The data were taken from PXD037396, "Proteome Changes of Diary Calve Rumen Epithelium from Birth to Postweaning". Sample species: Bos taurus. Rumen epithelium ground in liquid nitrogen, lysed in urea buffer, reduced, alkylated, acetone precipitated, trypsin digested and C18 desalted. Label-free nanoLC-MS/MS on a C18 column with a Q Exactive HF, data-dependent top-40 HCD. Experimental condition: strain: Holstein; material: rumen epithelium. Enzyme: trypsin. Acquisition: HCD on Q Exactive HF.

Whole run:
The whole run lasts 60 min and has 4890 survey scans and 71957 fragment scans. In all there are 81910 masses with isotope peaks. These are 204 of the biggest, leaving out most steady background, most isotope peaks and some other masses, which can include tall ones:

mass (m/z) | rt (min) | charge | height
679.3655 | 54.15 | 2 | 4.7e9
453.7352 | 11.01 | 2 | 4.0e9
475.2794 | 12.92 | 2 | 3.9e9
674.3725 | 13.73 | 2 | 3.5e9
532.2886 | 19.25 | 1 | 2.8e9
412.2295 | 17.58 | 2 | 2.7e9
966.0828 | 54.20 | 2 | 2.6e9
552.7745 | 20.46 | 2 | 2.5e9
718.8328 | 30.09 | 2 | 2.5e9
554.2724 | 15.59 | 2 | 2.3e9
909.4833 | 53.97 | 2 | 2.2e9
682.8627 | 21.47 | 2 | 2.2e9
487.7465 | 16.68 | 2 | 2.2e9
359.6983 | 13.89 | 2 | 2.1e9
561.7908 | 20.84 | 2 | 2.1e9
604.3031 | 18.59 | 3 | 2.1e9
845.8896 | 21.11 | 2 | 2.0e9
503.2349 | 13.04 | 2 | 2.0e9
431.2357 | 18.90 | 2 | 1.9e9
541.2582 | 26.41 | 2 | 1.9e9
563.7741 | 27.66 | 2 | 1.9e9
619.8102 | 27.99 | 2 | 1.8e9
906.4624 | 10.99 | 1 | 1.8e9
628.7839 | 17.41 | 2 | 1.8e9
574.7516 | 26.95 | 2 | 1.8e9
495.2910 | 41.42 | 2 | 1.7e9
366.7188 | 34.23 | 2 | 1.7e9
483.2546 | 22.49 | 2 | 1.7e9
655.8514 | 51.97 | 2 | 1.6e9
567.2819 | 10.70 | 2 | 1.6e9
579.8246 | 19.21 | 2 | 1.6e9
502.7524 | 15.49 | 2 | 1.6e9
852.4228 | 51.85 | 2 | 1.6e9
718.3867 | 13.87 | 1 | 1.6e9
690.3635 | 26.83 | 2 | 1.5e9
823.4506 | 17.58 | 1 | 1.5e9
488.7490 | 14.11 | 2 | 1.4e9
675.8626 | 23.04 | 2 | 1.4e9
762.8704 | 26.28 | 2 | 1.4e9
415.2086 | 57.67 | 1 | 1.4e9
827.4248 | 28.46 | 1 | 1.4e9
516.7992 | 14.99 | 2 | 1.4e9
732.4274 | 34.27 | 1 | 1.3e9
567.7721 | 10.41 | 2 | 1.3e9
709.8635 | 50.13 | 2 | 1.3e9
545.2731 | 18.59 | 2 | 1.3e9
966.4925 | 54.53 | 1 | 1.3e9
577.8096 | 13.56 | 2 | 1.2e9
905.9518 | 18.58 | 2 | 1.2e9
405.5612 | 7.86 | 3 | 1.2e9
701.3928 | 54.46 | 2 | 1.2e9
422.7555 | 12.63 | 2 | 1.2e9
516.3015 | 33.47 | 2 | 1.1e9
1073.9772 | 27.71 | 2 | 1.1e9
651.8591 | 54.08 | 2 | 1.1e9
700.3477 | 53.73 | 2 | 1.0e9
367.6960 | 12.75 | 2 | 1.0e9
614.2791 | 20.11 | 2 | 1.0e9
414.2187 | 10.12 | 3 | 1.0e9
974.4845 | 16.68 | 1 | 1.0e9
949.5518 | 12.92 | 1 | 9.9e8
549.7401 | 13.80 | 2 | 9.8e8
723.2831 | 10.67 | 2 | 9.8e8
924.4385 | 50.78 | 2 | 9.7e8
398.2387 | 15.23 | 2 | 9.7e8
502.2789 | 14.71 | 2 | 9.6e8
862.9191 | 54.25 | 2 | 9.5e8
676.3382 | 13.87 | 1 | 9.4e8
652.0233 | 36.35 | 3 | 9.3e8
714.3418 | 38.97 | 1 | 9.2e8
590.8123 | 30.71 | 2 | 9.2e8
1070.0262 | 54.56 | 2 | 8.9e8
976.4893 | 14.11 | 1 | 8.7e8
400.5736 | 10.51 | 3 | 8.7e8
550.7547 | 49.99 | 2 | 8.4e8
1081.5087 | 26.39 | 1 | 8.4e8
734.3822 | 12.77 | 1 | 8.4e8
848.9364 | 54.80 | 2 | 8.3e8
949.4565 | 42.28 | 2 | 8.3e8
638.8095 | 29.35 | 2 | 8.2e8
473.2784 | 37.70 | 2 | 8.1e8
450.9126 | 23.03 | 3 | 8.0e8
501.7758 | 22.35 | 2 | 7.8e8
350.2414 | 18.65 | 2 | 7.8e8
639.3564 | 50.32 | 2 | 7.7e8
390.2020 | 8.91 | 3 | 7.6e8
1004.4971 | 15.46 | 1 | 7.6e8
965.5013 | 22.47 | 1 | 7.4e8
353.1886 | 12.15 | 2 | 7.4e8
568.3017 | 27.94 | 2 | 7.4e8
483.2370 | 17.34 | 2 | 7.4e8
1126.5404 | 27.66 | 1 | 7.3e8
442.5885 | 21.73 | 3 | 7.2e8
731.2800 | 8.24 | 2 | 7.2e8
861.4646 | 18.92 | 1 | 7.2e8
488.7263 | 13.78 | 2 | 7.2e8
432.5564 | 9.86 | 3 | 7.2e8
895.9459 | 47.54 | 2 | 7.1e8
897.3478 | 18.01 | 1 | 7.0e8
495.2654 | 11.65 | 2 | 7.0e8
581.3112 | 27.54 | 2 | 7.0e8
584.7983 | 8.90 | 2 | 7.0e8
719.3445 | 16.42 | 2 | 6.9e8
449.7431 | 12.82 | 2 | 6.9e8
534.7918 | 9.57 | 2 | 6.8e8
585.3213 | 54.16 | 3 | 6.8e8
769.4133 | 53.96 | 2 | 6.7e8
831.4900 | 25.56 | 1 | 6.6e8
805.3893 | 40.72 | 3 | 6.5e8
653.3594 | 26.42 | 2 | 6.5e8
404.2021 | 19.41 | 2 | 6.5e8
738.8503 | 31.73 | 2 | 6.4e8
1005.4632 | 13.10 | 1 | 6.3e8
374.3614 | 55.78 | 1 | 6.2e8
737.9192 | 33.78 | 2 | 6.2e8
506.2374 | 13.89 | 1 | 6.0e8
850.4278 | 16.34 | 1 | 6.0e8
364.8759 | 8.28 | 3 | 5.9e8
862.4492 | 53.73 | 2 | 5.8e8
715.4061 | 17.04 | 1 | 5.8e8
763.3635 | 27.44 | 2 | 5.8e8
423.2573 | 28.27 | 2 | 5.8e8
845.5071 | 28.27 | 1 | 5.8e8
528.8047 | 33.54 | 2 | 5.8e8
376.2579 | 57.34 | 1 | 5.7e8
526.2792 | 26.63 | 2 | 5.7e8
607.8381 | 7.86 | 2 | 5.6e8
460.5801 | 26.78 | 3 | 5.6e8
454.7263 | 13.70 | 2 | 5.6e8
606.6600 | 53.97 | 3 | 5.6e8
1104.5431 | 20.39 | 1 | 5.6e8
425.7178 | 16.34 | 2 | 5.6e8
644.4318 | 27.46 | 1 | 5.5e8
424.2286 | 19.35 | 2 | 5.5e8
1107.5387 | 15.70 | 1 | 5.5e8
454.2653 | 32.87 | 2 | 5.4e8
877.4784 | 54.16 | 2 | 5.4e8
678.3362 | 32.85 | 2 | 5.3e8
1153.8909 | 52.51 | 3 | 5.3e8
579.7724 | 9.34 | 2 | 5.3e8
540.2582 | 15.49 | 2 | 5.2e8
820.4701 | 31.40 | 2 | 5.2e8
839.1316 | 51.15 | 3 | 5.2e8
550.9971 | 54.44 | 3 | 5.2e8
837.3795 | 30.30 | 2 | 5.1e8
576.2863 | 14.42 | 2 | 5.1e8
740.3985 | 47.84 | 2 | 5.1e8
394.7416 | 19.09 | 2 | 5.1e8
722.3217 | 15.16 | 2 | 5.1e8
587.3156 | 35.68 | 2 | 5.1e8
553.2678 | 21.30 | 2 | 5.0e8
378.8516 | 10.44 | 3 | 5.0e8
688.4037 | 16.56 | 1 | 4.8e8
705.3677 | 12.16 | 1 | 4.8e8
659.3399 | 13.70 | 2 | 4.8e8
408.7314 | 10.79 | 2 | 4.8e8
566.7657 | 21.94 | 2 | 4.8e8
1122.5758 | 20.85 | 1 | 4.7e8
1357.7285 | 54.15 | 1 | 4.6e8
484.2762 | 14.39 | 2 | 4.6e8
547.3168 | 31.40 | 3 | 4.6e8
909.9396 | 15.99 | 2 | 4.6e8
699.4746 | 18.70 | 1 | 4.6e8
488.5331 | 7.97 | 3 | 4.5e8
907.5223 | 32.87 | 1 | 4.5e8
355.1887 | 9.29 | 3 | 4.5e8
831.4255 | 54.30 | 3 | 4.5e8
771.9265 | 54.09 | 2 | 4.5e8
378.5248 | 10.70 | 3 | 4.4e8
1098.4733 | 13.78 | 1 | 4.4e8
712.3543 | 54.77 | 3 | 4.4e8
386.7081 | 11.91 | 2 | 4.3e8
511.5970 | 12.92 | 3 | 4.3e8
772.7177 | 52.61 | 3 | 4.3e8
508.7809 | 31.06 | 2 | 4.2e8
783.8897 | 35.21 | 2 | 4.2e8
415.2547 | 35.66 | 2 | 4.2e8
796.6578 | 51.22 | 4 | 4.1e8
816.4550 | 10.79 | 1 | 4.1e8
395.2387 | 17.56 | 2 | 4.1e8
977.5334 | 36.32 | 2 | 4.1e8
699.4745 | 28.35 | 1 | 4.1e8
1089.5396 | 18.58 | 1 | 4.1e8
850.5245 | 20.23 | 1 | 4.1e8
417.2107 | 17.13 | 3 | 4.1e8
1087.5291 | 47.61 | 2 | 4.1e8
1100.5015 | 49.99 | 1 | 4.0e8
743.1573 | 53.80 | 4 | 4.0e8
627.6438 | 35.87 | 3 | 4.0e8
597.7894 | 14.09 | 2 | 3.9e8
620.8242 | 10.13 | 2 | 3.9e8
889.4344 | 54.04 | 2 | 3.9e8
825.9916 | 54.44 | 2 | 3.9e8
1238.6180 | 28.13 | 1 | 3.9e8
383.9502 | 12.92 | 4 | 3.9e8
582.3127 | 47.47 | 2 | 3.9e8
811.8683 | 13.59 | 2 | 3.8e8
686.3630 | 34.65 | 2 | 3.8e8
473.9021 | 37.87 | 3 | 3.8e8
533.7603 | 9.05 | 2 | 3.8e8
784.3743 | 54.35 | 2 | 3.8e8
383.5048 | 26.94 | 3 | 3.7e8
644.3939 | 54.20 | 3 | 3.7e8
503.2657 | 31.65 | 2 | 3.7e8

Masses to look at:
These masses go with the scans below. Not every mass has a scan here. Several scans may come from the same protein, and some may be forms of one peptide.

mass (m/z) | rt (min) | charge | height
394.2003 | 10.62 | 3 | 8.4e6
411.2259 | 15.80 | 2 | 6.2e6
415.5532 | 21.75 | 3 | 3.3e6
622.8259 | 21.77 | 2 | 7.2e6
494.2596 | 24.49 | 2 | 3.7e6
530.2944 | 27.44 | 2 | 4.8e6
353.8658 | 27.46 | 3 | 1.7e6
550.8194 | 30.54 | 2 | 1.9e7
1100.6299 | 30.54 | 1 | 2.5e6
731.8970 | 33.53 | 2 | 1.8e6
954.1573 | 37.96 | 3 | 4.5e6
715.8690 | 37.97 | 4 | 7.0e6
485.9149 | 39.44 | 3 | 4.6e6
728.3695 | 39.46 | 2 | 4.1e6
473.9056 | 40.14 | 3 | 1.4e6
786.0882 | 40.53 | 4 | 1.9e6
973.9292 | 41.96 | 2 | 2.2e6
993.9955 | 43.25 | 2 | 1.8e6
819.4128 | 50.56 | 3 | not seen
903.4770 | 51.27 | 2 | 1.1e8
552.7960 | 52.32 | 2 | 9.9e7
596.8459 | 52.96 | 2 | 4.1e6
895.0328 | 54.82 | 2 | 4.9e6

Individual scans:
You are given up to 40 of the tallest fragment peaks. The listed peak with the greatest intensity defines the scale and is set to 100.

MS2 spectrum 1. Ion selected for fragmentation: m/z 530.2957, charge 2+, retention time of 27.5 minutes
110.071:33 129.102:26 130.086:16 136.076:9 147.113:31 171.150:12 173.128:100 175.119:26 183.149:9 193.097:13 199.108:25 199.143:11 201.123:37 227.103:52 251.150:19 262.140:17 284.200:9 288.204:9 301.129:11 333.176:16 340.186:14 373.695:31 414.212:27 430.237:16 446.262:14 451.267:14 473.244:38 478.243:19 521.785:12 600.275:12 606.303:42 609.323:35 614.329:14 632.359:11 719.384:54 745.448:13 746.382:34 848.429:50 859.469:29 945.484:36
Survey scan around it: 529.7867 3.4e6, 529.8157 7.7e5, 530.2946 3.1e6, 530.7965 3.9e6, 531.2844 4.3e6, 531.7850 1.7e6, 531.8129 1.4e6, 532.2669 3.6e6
Explained peaks:
m/z 147.113: y1
m/z 262.140: y2
m/z 333.176: y3
m/z 446.262: y4
m/z 609.323: y5
m/z 746.382: y6
m/z 373.695: y6(2+)
m/z 859.469: y7
m/z 430.237: y7(2+)
m/z 201.123: b2
m/z 451.267: b4
m/z 614.329: b5
m/z 129.102: y1-H2O
m/z 130.086: y1-NH3
m/z 173.128: a2
m/z 521.785: parent-NH3(2+)
m/z 251.150: int. LH
m/z 301.129: int. HY
m/z 414.212: int. LHY
m/z 110.071: immonium H
m/z 136.076: immonium Y
Candidates, best first: {"SILHYIADK": "99%"}

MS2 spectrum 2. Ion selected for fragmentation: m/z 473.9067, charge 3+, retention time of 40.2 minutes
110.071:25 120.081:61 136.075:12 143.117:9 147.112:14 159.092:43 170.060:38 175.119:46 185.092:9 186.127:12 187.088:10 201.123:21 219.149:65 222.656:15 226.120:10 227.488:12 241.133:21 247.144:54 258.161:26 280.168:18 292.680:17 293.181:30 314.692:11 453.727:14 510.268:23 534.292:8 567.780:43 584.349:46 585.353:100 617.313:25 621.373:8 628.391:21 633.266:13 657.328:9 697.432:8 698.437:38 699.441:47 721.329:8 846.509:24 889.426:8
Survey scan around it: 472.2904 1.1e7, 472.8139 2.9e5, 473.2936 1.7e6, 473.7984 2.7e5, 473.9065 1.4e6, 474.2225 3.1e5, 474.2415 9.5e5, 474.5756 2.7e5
Explained peaks:
m/z 175.119: y1
m/z 222.656: y3(2+)
m/z 280.168: y4(2+)
m/z 453.727: y7(2+)
m/z 510.268: y8(2+)
m/z 567.780: y9(2+)
m/z 617.313: y10(2+)
m/z 657.328: y5-NH3
m/z 889.426: y7-NH3
m/z 258.161: a2
m/z 159.092: immonium W
Candidates, best first: {"WVDLTMDDIRR": "99%"}

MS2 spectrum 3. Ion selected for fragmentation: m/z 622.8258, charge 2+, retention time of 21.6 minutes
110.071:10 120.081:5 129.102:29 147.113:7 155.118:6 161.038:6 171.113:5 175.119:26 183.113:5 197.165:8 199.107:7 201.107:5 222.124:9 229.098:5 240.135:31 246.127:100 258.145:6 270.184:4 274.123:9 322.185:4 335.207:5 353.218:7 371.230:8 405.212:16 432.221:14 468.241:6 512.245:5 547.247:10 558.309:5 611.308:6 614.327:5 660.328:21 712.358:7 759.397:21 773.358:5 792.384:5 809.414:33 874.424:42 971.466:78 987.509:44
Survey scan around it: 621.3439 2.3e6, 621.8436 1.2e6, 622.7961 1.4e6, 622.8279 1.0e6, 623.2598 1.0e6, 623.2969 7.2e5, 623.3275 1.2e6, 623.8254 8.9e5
Explained peaks:
m/z 175.119: y1
m/z 432.221: y3
m/z 547.247: y4
m/z 660.328: y5
m/z 759.397: y6
m/z 874.424: y7
m/z 987.509: y8
m/z 558.309: y9(2+)
m/z 258.145: b2
m/z 371.230: b3
m/z 240.135: b2-H2O
m/z 353.218: b3-H2O
m/z 468.241: b4-H2O
Candidates, best first: {"EKLDVLDQER": "99%"}

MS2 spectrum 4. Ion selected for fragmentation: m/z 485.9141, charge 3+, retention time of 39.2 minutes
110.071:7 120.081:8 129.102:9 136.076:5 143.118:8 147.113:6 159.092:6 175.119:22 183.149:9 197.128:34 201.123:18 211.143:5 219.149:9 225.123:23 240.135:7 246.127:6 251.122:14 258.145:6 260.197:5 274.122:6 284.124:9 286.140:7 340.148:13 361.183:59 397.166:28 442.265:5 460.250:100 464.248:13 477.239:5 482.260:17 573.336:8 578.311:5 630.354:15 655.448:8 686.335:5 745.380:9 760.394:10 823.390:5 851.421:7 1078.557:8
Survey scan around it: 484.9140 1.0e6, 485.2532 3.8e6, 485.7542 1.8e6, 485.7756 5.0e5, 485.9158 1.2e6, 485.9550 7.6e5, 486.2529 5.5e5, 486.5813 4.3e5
Explained peaks:
m/z 147.113: y1
m/z 578.311: y5
m/z 851.421: y7
m/z 1078.557: y10
m/z 129.102: y1-H2O
m/z 251.122: a2
m/z 120.081: immonium F
m/z 159.092: immonium W
Candidates, best first: {"MFVGGLSWDTSKK": "90%"}

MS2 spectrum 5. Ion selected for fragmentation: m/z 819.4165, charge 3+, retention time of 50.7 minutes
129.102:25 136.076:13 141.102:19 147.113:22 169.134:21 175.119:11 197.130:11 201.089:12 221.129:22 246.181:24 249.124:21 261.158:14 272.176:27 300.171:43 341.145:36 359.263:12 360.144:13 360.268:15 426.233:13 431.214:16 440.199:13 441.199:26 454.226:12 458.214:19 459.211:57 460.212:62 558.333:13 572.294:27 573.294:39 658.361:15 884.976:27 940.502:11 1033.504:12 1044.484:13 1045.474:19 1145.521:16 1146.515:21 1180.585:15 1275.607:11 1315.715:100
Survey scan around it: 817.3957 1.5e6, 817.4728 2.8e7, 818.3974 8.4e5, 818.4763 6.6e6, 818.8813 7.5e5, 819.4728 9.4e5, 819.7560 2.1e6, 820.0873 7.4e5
Explained peaks:
m/z 147.113: y1
m/z 1315.715: y11
m/z 658.361: y11(2+)
m/z 884.976: y15(2+)
m/z 300.171: b2
m/z 431.214: b3
m/z 129.102: y1-H2O
m/z 940.502: y16-NH3(2+)
m/z 272.176: a2
m/z 341.145: int. PEN
m/z 426.233: int. NIPT
m/z 136.076: immonium Y
Candidates, best first: {"LWMEQPENIPTC[+57.0215]IALRPYPK": "90%"}

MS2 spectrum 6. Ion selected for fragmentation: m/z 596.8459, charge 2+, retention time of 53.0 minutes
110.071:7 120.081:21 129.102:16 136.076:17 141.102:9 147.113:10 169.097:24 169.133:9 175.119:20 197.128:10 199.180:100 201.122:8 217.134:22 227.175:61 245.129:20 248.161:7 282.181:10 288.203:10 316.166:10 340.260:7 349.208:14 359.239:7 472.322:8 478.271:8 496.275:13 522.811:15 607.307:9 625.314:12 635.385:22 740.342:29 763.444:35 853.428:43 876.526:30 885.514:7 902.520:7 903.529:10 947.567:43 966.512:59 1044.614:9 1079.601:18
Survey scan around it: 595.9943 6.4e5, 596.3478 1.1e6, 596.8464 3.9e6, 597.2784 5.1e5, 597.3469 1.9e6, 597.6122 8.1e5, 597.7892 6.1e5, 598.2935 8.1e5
Explained peaks:
m/z 147.113: y1
m/z 248.161: y2
m/z 349.208: y3
m/z 496.275: y4
m/z 625.314: y5
m/z 740.342: y6
m/z 853.428: y7
m/z 966.512: y8
m/z 1079.601: y9
m/z 227.175: b2
m/z 340.260: b3
m/z 129.102: y1-H2O
m/z 478.271: y4-H2O
m/z 607.307: y5-H2O
m/z 199.180: a2
m/z 120.081: immonium F
Candidates, best first: {"ILLLDEFTTK": "99%"}

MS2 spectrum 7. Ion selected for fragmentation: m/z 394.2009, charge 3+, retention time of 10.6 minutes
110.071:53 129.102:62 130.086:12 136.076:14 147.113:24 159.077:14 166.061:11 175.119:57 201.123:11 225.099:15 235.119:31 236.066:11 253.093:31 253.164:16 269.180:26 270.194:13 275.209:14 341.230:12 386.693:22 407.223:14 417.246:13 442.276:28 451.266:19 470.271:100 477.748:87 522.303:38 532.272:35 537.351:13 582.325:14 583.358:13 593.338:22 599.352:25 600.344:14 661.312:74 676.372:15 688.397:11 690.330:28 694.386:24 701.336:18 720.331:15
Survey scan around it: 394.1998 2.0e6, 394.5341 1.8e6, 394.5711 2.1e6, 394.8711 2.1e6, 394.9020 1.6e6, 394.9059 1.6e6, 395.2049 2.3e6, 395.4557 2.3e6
Explained peaks:
m/z 175.119: y1
m/z 451.266: y3
m/z 522.303: y4
m/z 593.338: y5
m/z 694.386: y6
m/z 253.093: b2
m/z 270.194: y2-H2O
m/z 676.372: y6-H2O
m/z 407.223: y7-H2O(2+)
m/z 225.099: a2
m/z 110.071: immonium H
m/z 136.076: immonium Y
Candidates, best first: {"DHPHTAAYLR": "99%"}

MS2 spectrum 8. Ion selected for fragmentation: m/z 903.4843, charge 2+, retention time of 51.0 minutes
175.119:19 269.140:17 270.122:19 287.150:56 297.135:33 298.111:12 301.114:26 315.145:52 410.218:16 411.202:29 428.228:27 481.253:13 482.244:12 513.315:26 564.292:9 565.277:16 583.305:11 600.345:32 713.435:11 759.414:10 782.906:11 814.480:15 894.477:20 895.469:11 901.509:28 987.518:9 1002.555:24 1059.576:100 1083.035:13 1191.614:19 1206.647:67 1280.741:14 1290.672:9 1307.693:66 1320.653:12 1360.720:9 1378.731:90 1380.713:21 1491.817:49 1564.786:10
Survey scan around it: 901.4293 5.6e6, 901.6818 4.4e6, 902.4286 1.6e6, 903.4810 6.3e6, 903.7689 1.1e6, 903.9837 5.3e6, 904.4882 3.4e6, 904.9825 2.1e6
Explained peaks:
m/z 175.119: y1
m/z 513.315: y4
m/z 600.345: y5
m/z 713.435: y6
m/z 814.480: y7
m/z 901.509: y8
m/z 1002.555: y9
m/z 1059.576: y10
m/z 1206.647: y11
m/z 1307.693: y12
m/z 1378.731: y13
m/z 1491.817: y14
m/z 315.145: b2
m/z 428.228: b3
m/z 1290.672: y12-NH3
m/z 1360.720: y13-H2O
m/z 297.135: b2-H2O
m/z 410.218: b3-H2O
m/z 411.202: b3-NH3
m/z 481.253: b4-H2O
m/z 482.244: b4-NH3
m/z 287.150: a2
m/z 894.477: parent-H2O(2+)
Candidates, best first: {"QWIATFGTSTISPQLR": "99%"}
Further peaks fit a co-eluting peptide: LATSLEGFDIASVAQQR (2+), giving y7 759.414, y9 987.518, y11 1191.614, y12 1320.653

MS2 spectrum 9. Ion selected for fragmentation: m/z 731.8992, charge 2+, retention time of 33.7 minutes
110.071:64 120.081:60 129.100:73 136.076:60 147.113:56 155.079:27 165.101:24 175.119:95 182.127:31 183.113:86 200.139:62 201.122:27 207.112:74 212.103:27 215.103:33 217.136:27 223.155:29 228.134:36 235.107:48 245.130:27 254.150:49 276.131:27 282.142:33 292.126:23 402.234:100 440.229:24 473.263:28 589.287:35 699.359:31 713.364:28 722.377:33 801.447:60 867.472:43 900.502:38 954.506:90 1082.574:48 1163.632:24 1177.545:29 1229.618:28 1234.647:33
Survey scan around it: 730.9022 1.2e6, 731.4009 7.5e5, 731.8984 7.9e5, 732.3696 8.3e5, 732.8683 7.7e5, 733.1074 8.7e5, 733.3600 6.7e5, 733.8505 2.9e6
Explained peaks:
m/z 147.113: y1
m/z 402.234: y4
m/z 473.263: y5
m/z 801.447: y8
m/z 900.502: y9
m/z 201.122: b2
m/z 129.100: y1-H2O
m/z 183.113: b2-H2O
m/z 254.150: b3-H2O
m/z 136.076: immonium Y
Candidates, best first: {"LSAYQVTNLAPGTK": "90%"}

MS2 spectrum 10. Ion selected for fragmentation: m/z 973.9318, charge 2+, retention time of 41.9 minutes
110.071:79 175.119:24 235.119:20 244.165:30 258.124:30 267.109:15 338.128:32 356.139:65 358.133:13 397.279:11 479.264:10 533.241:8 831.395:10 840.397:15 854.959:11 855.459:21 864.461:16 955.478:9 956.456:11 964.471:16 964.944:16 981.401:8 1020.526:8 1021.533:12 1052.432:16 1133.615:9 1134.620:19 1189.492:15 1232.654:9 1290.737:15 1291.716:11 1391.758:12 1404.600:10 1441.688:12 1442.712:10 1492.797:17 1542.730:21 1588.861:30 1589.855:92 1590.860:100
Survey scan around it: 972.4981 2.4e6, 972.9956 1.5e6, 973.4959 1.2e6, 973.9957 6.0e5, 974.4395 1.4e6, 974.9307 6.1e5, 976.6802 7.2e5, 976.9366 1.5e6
Explained peaks:
m/z 244.165: y2
m/z 533.241: y4
m/z 981.401: y8
m/z 1052.432: y9
m/z 1189.492: y10
m/z 1404.600: y12
m/z 258.124: b2
m/z 110.071: immonium H
Candidates, best first: {"AWVWNTHADFADEC[+57.0215]PK": "90%"}

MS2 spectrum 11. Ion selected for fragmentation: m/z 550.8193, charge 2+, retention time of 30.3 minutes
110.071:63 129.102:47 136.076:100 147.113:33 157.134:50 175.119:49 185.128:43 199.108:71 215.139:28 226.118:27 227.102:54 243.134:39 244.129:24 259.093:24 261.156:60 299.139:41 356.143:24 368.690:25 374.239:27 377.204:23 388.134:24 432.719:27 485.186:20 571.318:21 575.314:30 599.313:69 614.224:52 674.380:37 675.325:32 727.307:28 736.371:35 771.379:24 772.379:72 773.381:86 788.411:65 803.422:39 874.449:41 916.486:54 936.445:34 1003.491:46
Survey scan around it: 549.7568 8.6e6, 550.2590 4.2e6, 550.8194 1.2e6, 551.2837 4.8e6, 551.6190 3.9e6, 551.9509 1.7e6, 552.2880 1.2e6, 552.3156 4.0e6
Explained peaks:
m/z 147.113: y1
m/z 261.156: y3
m/z 575.314: y6
m/z 674.380: y7
m/z 803.422: y8
m/z 185.128: b2
m/z 129.102: y1-H2O
m/z 244.129: y3-NH3
m/z 157.134: a2
Candidates, best first: {"ALLEVVQSGGK": "99%"}

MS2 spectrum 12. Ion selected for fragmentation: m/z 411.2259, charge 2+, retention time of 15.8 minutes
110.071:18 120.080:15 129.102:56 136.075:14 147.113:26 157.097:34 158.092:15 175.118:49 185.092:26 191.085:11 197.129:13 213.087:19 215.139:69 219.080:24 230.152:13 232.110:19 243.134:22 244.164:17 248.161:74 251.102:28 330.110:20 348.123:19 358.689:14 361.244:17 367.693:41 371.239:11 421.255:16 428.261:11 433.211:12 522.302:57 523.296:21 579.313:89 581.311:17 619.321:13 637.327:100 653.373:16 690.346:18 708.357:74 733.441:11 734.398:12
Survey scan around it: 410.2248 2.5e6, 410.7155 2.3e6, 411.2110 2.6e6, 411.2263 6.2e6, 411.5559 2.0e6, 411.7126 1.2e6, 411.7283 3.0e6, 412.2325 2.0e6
Explained peaks:
m/z 147.113: y1
m/z 248.161: y2
m/z 361.244: y3
m/z 579.313: y5
m/z 708.357: y6
m/z 243.134: b2
m/z 129.102: y1-H2O
m/z 230.152: y2-H2O
m/z 690.346: y6-H2O
m/z 215.139: a2
m/z 330.110: int. ESM-H2O
m/z 348.123: int. ESM
m/z 433.211: int. SMIT
Candidates, best first: {"IESMITK": "98%"}

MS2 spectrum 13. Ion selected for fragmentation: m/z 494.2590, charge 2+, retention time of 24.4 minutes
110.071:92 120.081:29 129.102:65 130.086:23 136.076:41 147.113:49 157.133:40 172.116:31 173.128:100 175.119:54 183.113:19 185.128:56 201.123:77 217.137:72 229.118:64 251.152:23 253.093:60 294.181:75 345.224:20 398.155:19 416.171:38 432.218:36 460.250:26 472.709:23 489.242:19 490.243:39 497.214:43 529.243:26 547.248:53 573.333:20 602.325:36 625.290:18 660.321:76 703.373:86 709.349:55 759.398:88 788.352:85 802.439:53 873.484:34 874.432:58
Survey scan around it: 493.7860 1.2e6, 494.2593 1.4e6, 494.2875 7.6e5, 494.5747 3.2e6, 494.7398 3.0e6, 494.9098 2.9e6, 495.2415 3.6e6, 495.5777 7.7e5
Compared with scan 3, the neutral mass is about 257.13 Da lighter. Recurring here: scan 3's y1, y3, y4, y5, y6 and y7.
Explained peaks:
m/z 175.119: y1
m/z 432.218: y3
m/z 547.248: y4
m/z 660.321: y5
m/z 759.398: y6
m/z 874.432: y7
m/z 229.118: b2
m/z 529.243: y4-H2O
m/z 201.123: a2
Candidates, best first: {"LDVLDQER": "99%"}
Further peaks fit a co-eluting peptide: LAVTLNEAR (2+), giving b2 185.128, y4 489.242, y5 602.325, y6 703.373, y7 802.439

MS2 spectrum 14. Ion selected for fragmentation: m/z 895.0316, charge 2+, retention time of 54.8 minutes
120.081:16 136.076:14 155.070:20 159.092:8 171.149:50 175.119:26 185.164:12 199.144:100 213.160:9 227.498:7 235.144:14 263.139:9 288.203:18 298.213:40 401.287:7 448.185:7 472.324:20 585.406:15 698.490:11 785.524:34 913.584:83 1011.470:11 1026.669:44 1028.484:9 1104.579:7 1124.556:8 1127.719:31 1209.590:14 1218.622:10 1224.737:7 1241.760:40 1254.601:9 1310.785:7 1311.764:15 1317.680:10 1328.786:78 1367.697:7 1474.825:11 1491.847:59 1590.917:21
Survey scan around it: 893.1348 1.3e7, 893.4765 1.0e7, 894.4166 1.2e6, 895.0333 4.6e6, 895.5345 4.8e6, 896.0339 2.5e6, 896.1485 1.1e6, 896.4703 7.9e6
Explained peaks:
m/z 175.119: y1
m/z 288.203: y2
m/z 401.287: y3
m/z 472.324: y4
m/z 585.406: y5
m/z 698.490: y6
m/z 785.524: y7
m/z 913.584: y8
m/z 1026.669: y9
m/z 1127.719: y10
m/z 1241.760: y11
m/z 1328.786: y12
m/z 1491.847: y13
m/z 1590.917: y14
m/z 199.144: b2
m/z 298.213: b3
m/z 1224.737: y11-NH3
m/z 1310.785: y12-H2O
m/z 1311.764: y12-NH3
m/z 1474.825: y13-NH3
m/z 171.149: a2
m/z 235.144: int. VY-CO
m/z 263.139: int. VY
m/z 136.076: immonium Y
Candidates, best first: {"VVVYSNTIQSIIAIIR": "99%"}

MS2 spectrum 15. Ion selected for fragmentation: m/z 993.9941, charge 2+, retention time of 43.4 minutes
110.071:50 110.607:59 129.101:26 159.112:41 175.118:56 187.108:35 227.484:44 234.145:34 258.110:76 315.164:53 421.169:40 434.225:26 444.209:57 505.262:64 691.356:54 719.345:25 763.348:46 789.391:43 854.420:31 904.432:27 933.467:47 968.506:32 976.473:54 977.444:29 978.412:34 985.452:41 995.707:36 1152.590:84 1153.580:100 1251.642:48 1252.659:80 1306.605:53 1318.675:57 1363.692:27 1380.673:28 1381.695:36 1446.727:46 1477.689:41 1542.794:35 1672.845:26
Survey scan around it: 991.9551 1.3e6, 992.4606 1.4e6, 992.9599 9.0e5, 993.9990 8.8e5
Explained peaks:
m/z 234.145: y2
m/z 434.225: y4
m/z 505.262: y5
m/z 691.356: y7
m/z 854.420: y8
m/z 1152.590: y11
m/z 1542.794: y14
m/z 187.108: b2
m/z 129.101: y1-H2O
m/z 159.112: a2
m/z 421.169: int. EYQ
Candidates, best first: {"SVEEYQVGQLYSVAEASK": "99%"}

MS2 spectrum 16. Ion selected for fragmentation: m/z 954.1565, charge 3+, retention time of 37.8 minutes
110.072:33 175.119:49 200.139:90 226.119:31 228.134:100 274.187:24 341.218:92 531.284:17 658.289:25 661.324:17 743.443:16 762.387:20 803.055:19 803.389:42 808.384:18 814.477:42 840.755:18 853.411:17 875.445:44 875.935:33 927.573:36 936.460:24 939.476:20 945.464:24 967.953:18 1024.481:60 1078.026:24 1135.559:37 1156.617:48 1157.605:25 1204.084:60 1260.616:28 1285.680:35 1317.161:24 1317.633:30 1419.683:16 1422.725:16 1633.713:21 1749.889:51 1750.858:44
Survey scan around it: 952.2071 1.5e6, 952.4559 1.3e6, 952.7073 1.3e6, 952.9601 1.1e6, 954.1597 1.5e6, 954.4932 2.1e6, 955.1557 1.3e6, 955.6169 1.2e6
Explained peaks:
m/z 175.119: y1
m/z 531.284: y4
m/z 743.443: y6
m/z 814.477: y7
m/z 927.573: y8
m/z 1156.617: y10
m/z 1285.680: y11
m/z 1422.725: y12
m/z 762.387: y13(2+)
m/z 1749.889: y15
m/z 875.445: y15(2+)
m/z 939.476: y16(2+)
m/z 1078.026: y18(2+)
m/z 1135.559: y19(2+)
m/z 1204.084: y20(2+)
m/z 1260.616: y21(2+)
m/z 840.755: y21(3+)
m/z 1317.161: y22(2+)
m/z 228.134: b2
m/z 341.218: b3
m/z 803.389: b7-NH3
m/z 200.139: a2
m/z 110.072: immonium H
Candidates, best first: {"NILIHDNYKPETHENDIALVQLDR": "99%"}

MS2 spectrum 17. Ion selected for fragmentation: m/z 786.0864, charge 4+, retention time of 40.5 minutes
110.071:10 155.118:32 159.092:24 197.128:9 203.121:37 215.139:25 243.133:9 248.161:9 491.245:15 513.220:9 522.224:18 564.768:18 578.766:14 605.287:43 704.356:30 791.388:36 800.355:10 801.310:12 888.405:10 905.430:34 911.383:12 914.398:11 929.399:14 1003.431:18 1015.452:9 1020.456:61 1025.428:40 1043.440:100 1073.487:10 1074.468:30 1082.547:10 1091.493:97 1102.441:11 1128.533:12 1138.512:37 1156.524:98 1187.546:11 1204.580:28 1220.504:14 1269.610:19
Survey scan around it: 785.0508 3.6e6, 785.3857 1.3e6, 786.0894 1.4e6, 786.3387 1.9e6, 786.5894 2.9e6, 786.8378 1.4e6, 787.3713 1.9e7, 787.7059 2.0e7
Explained peaks:
m/z 1220.504: y10
m/z 911.383: y15-H2O(2+)
m/z 513.220: b4-H2O
m/z 1138.512: b10-NH3
m/z 203.121: a2
m/z 110.071: immonium H
m/z 159.092: immonium W
Candidates, best first: {"VMWNTAVHSEFMHDHVDYGFQSC[+57.0215]ESK": "60%"}

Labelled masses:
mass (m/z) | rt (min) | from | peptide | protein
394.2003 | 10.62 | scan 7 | DHPHTAAYLR | PTRHD1
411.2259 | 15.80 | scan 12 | IESMITK | TMPRSS11D
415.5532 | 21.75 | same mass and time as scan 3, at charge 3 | EKLDVLDQER | SPTAN1
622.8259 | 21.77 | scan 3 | EKLDVLDQER | SPTAN1
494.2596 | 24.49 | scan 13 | LDVLDQER | SPTAN1
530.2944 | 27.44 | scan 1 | SILHYIADK | GSTA4
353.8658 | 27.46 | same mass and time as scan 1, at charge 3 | SILHYIADK | GSTA4
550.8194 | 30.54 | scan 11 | ALLEVVQSGGK | PSMA7
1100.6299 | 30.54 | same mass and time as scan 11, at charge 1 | ALLEVVQSGGK | PSMA7
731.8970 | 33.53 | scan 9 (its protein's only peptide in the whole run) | LSAYQVTNLAPGTK | UPK2 (rests on one peptide)
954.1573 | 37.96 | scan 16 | NILIHDNYKPETHENDIALVQLDR | TMPRSS11D
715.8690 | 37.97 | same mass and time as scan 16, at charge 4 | NILIHDNYKPETHENDIALVQLDR | TMPRSS11D
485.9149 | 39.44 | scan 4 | MFVGGLSWDTSKK | HNRNPAB
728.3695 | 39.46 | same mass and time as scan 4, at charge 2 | MFVGGLSWDTSKK | HNRNPAB
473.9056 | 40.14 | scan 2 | WVDLTMDDIRR | PITPNA
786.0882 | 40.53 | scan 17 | VMWNTAVHSEFMHDHVDYGFQSC[+57.0215]ESK (uncertain) | GSR, if the peptide is right
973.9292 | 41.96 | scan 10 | AWVWNTHADFADEC[+57.0215]PK | RANBP1
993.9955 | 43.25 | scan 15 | SVEEYQVGQLYSVAEASK | PITPNA
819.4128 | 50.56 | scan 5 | LWMEQPENIPTC[+57.0215]IALRPYPK | PTRHD1
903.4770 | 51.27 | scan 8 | QWIATFGTSTISPQLR | TMPRSS11D
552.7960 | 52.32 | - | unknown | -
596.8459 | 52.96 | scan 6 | ILLLDEFTTK | STXBP3
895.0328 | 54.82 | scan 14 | VVVYSNTIQSIIAIIR | a variant or close relative of GNAI2

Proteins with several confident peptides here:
- Scans 2 and 15: 2 peptides of Phosphatidylinositol transfer protein alpha isoform (PITPNA, Q2HJ54). These scans cover residues 14-31 and 235-245 of its 270 residues.
- Scans 3 and 13: 2 peptides of Spectrin alpha chain, non-erythrocytic 1 (SPTAN1, E1BFB0). These scans cover residues 1430-1439 of its 2489 residues.
- Scans 5 and 7: 2 peptides of Putative peptidyl-tRNA hydrolase PTRHD1 (PTRHD1, Q3SZ85). These scans cover residues 64-73 and 107-126 of its 140 residues.
- Scans 8, 12 and 16: 3 peptides of Transmembrane serine protease 11D (TMPRSS11D, F1N205). These scans cover residues 80-86, 236-251 and 256-279 of its 443 residues.